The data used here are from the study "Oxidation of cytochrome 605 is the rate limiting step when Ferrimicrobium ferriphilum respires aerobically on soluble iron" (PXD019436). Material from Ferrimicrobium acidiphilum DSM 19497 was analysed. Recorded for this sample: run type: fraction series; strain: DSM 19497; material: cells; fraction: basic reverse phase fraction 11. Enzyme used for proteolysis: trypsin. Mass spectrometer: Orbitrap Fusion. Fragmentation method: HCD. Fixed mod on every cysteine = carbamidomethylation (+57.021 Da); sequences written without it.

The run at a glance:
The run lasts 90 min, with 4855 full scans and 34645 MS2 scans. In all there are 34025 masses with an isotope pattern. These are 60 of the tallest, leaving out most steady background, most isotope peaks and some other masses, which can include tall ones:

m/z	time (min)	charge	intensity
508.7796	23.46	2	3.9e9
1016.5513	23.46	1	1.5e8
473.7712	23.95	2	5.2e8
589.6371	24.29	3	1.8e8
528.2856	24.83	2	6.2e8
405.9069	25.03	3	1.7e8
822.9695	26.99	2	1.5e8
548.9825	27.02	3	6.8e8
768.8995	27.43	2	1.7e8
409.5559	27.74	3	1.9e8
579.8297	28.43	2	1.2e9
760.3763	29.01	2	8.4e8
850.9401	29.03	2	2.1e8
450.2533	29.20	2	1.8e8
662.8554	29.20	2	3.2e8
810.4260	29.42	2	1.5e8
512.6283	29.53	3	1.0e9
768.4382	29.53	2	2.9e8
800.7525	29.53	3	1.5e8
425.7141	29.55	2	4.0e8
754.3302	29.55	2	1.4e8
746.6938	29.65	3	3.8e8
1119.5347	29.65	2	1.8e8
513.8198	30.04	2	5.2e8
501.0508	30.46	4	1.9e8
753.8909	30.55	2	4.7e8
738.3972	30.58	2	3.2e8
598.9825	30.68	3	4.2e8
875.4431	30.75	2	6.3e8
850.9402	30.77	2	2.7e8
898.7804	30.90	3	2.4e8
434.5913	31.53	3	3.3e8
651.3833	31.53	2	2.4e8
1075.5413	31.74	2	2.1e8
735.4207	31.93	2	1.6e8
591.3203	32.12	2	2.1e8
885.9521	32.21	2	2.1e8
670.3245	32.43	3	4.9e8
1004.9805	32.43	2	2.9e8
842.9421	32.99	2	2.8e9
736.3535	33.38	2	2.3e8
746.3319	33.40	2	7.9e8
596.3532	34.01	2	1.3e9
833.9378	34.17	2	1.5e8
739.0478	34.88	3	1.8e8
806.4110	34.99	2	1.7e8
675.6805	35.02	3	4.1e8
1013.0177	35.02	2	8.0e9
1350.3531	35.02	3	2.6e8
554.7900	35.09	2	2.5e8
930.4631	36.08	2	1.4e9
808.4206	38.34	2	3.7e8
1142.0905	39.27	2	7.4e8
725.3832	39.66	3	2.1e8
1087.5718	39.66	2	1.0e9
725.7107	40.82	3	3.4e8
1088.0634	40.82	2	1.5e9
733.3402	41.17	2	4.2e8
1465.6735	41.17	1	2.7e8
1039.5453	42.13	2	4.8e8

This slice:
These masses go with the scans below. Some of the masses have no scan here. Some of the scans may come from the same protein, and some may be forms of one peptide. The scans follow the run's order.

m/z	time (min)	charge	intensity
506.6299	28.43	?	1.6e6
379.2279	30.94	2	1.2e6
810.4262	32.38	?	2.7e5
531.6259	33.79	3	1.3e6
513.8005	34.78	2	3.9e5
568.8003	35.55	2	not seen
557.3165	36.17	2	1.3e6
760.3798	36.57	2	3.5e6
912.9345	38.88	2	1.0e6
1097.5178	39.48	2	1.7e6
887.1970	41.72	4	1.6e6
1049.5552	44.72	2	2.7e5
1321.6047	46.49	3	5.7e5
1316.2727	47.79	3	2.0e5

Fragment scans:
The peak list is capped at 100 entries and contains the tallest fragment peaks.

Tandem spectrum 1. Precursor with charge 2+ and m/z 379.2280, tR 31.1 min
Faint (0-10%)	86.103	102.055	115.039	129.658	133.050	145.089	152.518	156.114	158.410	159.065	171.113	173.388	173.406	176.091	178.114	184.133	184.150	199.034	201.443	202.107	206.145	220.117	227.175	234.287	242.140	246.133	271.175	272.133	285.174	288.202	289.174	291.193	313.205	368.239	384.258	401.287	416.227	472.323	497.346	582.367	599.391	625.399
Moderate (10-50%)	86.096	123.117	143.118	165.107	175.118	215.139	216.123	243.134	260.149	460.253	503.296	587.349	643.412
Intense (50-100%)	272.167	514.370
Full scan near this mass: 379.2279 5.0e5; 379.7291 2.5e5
Explained peaks: -
Rank 1: not identified

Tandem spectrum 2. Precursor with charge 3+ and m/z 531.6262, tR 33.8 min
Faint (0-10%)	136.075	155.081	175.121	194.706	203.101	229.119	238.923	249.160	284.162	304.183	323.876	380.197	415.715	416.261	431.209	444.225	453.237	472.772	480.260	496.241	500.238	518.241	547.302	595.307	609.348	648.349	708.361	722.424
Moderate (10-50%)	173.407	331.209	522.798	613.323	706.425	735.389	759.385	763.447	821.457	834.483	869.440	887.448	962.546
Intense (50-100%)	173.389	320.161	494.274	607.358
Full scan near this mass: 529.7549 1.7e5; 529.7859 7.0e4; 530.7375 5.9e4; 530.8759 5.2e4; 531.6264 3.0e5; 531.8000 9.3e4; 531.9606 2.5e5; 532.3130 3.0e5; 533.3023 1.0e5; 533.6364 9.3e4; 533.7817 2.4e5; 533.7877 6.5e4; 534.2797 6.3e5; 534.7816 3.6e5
Explained peaks: 175.121: y1; 331.209: y3; 494.274: y4; 607.358: y5; 304.183: y5++; 706.425: y6; 763.447: y7; 834.483: y8; 962.546: y9; 203.101: b2; 431.209: b4; 518.241: b5; 759.385: b7; 887.448: b9; 284.162: b3-H2O; 500.238: b5-H2O; 613.323: b6-H2O; 869.440: b9-H2O; 229.119: internal VE; 320.161: internal YGV; 136.075: Y immonium
Rank 1: TTVESIQAGVLYGVR
Posterior probability: 99%
From: Type III pantothenate kinase (coaX, A0A0D8FUN5)

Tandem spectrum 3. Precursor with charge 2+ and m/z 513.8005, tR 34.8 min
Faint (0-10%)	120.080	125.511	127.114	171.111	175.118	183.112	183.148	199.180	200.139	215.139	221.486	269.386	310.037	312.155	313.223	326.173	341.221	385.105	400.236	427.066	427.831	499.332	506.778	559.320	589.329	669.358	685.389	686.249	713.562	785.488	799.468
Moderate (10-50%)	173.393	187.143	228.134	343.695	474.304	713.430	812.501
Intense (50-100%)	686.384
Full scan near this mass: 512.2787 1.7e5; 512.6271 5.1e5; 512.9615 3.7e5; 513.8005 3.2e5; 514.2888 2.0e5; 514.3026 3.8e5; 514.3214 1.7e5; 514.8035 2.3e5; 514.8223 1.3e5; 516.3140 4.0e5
Explained peaks: 175.118: y1; 474.304: y4; 589.329: y5; 686.384: y6; 343.695: y6++; 799.468: y7; 400.236: y7++; 228.134: b3; 341.221: b4; 669.358: y6-NH3; 200.139: a3; 313.223: a4; 171.111: internal GL; 312.155: internal PDV; 326.173: internal LPD
Rank 1: GGLLPDVLSR
Posterior probability: 99%
From: Exosortase/archaeosortase family protein (FEAC_19030, A0A0D8FSP1)

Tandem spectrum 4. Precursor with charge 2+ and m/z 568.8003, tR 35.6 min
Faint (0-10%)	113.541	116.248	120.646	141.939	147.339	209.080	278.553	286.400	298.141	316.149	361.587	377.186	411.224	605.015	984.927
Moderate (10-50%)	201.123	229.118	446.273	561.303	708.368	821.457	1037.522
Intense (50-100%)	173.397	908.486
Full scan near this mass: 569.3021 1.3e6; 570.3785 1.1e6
Explained peaks: 446.273: y4; 561.303: y5; 708.368: y6; 821.457: y7; 411.224: y7++; 908.486: y8; 1037.522: y9; 229.118: b2; 316.149: b3; 298.141: b3-H2O; 201.123: a2
Rank 1: VESLFDLASR
Posterior probability: 99%
From: Hydrolase (FEAC_13250, A0A0D8FVL9)

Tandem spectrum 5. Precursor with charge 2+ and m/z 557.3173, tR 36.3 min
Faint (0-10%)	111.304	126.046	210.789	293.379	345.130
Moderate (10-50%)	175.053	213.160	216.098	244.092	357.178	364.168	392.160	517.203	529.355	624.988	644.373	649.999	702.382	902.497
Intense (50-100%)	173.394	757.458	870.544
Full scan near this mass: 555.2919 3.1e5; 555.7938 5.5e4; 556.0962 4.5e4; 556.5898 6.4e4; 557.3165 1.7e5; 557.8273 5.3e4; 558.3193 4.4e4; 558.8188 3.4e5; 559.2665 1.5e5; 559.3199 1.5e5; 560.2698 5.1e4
Explained peaks: 644.373: y6; 757.458: y7; 870.544: y8; 244.092: b2; 357.178: b3; 216.098: a2; 213.160: internal VL
Rank 1: NELLDAVLAR
Posterior probability: 90%
From: SEC-C motif protein (FEAC_18260, A0A0D8FU32)

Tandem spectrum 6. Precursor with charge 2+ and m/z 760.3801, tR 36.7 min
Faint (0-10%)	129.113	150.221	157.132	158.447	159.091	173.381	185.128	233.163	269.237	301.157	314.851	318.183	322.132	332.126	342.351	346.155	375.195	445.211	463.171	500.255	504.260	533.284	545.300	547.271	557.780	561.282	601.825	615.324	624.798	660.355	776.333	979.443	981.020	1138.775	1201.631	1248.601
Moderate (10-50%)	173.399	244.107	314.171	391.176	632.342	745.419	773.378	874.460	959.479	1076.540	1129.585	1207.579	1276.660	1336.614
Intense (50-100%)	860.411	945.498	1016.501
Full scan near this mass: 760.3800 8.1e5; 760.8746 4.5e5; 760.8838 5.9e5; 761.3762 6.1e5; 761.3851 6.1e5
Explained peaks: 773.378: y7; 860.411: y8; 959.479: y9; 1016.501: y10; 1129.585: y11; 1276.660: y12; 244.107: b2; 391.176: b3; 504.260: b4; 561.282: b5; 660.355: b6; 533.284: a5; 318.183: internal FIG; 129.113: R immonium; 159.091: W immonium
Rank 1: GWFIGVSPEGDVTR
Posterior probability: 90%
From: Uncharacterized protein (FEAC_14270, A0A0D8FU33)

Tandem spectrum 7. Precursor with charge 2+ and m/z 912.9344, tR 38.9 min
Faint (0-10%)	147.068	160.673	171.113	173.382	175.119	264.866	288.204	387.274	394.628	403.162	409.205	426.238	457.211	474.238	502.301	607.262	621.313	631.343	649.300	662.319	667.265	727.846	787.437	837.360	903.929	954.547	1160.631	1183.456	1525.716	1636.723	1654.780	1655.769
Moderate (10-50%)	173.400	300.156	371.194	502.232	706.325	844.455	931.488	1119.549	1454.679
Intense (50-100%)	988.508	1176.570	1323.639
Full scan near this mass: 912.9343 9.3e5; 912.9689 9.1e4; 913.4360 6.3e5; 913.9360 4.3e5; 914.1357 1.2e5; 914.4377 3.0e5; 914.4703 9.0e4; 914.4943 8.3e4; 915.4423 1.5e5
Explained peaks: 175.119: y1; 288.204: y2; 387.274: y3; 502.301: y4; 631.343: y5; 787.437: y7; 844.455: y8; 931.488: y9; 988.508: y10; 1119.549: y11; 1176.570: y12; 1323.639: y13; 662.319: y13++; 1454.679: y14; 727.846: y14++; 1525.716: y15; 171.113: b2; 300.156: b3; 371.194: b4; 502.232: b5; 649.300: b6; 706.325: b7; 837.360: b8; 474.238: a5; 903.929: precursor-H2O++
Rank 1: AVEAMFGMGSGGVEDVLR
Posterior probability: 99%
From: Uncharacterized protein (FEAC_14270, A0A0D8FU33)

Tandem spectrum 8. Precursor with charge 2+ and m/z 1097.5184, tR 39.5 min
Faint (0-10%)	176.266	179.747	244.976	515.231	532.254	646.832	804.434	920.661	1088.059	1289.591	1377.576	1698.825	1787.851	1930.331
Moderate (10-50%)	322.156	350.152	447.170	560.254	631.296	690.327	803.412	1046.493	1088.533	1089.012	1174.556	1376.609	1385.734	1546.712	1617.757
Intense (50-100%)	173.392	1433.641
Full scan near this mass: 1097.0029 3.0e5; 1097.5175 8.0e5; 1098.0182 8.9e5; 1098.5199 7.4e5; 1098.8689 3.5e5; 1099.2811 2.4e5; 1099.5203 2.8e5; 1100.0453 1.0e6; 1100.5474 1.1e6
Explained peaks: 690.327: y6; 803.412: y7; 1046.493: y9; 1174.556: y11; 1289.591: y12; 1376.609: y13; 1433.641: y14; 1546.712: y15; 1617.757: y16; 1787.851: y18; 447.170: b4-NH3; 560.254: b5-NH3; 631.296: b6-NH3; 1088.533: precursor-H2O++; 1089.012: precursor-NH3++
Rank 1: QFMGLALGSDGANELPAMTDR
Posterior probability: 99%
From: Hydrolase (FEAC_13250, A0A0D8FVL9)

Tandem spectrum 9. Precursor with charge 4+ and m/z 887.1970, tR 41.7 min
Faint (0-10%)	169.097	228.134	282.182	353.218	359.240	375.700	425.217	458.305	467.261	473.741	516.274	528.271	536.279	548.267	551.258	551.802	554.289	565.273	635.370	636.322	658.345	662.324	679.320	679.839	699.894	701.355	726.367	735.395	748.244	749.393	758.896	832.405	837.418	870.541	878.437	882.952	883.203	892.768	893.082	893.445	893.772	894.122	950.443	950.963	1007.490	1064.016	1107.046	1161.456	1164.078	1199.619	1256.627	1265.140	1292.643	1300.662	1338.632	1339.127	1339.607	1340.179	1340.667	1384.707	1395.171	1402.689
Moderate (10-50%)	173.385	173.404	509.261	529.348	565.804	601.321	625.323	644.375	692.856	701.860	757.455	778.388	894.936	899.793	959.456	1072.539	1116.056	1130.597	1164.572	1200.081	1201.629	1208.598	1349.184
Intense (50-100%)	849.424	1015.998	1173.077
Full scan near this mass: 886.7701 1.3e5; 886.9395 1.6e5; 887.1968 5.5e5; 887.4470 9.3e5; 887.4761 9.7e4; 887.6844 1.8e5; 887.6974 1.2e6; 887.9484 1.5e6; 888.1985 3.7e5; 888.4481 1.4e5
Against scan 5, the neutral mass is about 2432.14 Da heavier. Recurring here: that scan's y6, y7 and y8.
Explained peaks: 359.240: y3; 458.305: y4; 529.348: y5; 644.375: y6; 757.455: y7; 870.541: y8; 635.370: y11++; 699.894: y12++; 837.418: y14++; 894.936: y15++; 959.456: y16++; 1015.998: y17++; 1072.539: y18++; 1116.056: y19++; 1173.077: y20++; 1208.598: y21++; 1265.140: y22++; 1300.662: y23++; 1349.184: y24++; 899.793: y24+++; 1384.707: y25++; 228.134: b2; 565.273: b5; 679.320: b6; 778.388: b7; 849.424: b8; 425.217: b8++; 473.741: b9++; 509.261: b10++; 1130.597: b11; 565.804: b11++; 1201.629: b12; 601.321: b12++; 658.345: b13++; 701.860: b14++; 1338.632: b24++; 1395.171: b25++; 950.443: y16-H2O++; 1007.490: y17-NH3++; 1064.016: y18-NH3++; 1107.046: y19-H2O++; 1164.078: y20-H2O++; 1164.572: y20-NH3++; 1200.081: y21-NH3++; 1256.627: y22-NH3++; 1340.179: y24-H2O++; 1340.667: y24-NH3++; 832.405: b8-NH3; 692.856: b14-H2O++; 749.393: b15-H2O++; 882.952: precursor-NH3++++; 169.097: internal AP; 282.182: internal PAL; 353.218: internal APAL; 467.261: internal PALAN; 883.203: precursor-NH3++++ 13C; 1339.127: b24++ 13C
Rank 1: NLAHENVAPALANSILEDCDERNELLDAVLAR
Posterior probability: 99%
From: SEC-C motif protein (FEAC_18260, A0A0D8FU32)

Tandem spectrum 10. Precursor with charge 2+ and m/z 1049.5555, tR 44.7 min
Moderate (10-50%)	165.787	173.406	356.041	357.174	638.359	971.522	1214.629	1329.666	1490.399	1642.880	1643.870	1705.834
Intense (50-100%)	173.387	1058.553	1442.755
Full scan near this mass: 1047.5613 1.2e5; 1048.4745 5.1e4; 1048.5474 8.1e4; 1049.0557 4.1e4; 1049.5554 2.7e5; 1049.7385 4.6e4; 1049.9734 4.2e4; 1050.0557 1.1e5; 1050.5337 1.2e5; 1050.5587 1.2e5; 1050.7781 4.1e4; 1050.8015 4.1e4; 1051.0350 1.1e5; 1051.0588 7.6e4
Explained peaks: 971.522: y9; 1058.553: y10; 1214.629: y12; 1329.666: y13; 1442.755: y14; 1642.880: y16; 357.174: b3; 638.359: b6-H2O; 1643.870: y16 13C
Rank 1: QDLVTVLDGVSPDELASAIR
Posterior probability: 90%
From: SEC-C motif protein (FEAC_18260, A0A0D8FU32)

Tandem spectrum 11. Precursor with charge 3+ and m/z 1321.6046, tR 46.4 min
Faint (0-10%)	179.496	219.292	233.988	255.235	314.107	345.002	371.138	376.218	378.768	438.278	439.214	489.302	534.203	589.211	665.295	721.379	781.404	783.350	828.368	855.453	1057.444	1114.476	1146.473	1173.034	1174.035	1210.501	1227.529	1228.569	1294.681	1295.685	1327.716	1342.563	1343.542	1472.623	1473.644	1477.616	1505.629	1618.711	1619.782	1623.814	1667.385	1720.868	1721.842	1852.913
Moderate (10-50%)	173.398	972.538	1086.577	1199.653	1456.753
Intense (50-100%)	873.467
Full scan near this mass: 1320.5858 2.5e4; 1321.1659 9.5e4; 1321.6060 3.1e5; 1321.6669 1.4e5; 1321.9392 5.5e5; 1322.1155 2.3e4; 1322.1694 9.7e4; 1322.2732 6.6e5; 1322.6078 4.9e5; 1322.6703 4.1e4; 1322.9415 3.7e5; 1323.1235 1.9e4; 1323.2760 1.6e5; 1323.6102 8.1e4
Explained peaks: 376.218: y4; 489.302: y5; 873.467: y9; 972.538: y10; 1086.577: y11; 1199.653: y12; 1327.716: y13; 1456.753: y14; 1720.868: y16; 1173.034: y21++; 665.295: b5; 828.368: b6; 1057.444: b8; 1227.529: b10; 1342.563: b11; 1505.629: b12; 1618.711: b13; 855.453: y9-H2O; 371.138: b3-H2O; 534.203: b4-H2O; 1210.501: b10-NH3
Rank 1: EMQYLYNDGIDYIFM(ox)DSQTYEQLNVPESALGTAK
Posterior probability: 90%
From: Elongation factor P (efp, A0A0D8FR86)

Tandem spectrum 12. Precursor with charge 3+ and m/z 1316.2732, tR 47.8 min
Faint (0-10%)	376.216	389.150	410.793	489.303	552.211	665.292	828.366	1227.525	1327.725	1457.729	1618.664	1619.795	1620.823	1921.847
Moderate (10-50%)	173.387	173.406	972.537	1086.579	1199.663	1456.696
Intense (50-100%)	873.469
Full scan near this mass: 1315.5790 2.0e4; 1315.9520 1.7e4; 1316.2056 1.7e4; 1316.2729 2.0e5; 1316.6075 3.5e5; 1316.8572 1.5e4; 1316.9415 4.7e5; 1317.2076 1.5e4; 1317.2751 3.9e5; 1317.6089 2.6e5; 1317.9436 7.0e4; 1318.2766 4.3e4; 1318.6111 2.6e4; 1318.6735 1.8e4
Compared with scan 11, this peptide measures about 15.99 Da lighter. Shared peaks include scan 11's b10, y4, y5, y9, y10, y11, y12 and y13.
Explained peaks: 376.216: y4; 489.303: y5; 873.469: y9; 972.537: y10; 1086.579: y11; 1199.663: y12; 1327.725: y13; 389.150: b3; 552.211: b4; 665.292: b5; 828.366: b6; 1227.525: b10
Rank 1: EMQYLYNDGIDYIFMDSQTYEQLNVPESALGTAK
Posterior probability: 90%
From: Elongation factor P (efp, A0A0D8FR86)

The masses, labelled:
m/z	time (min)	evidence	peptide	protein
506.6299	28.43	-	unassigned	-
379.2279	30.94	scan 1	unassigned	-
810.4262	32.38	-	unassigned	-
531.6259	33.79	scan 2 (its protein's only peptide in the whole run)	TTVESIQAGVLYGVR	coaX (rests on one peptide)
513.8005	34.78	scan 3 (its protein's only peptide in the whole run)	GGLLPDVLSR	Exosortase/archaeosortase family protein (A0A0D8FSP1) (rests on one peptide)
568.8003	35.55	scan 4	VESLFDLASR	Hydrolase (A0A0D8FVL9)
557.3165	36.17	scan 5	NELLDAVLAR	SEC-C motif protein (A0A0D8FU32)
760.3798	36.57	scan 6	GWFIGVSPEGDVTR	Uncharacterized protein (A0A0D8FU33)
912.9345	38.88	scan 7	AVEAMFGMGSGGVEDVLR	Uncharacterized protein (A0A0D8FU33)
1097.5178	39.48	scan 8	QFMGLALGSDGANELPAMTDR	Hydrolase (A0A0D8FVL9)
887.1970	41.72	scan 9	NLAHENVAPALANSILEDCDERNELLDAVLAR	SEC-C motif protein (A0A0D8FU32)
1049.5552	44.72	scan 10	QDLVTVLDGVSPDELASAIR	SEC-C motif protein (A0A0D8FU32)
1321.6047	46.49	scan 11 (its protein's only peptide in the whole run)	EMQYLYNDGIDYIFM(ox)DSQTYEQLNVPESALGTAK	efp (rests on one peptide)
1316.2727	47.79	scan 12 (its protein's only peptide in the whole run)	EMQYLYNDGIDYIFMDSQTYEQLNVPESALGTAK	efp (rests on one peptide)

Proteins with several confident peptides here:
- Scans 4 and 8: 2 peptides of Hydrolase (FEAC_13250, A0A0D8FVL9). These scans cover residues 35-55 and 58-67 of its 391 residues.
- Scans 5, 9 and 10: 3 peptides of SEC-C motif protein (FEAC_18260, A0A0D8FU32). These scans cover residues 33-52 and 301-332 of its 837 residues.
- Scans 6 and 7: 2 peptides of Uncharacterized protein (FEAC_14270, A0A0D8FU33). These scans cover residues 15-32 and 124-137 of its 290 residues.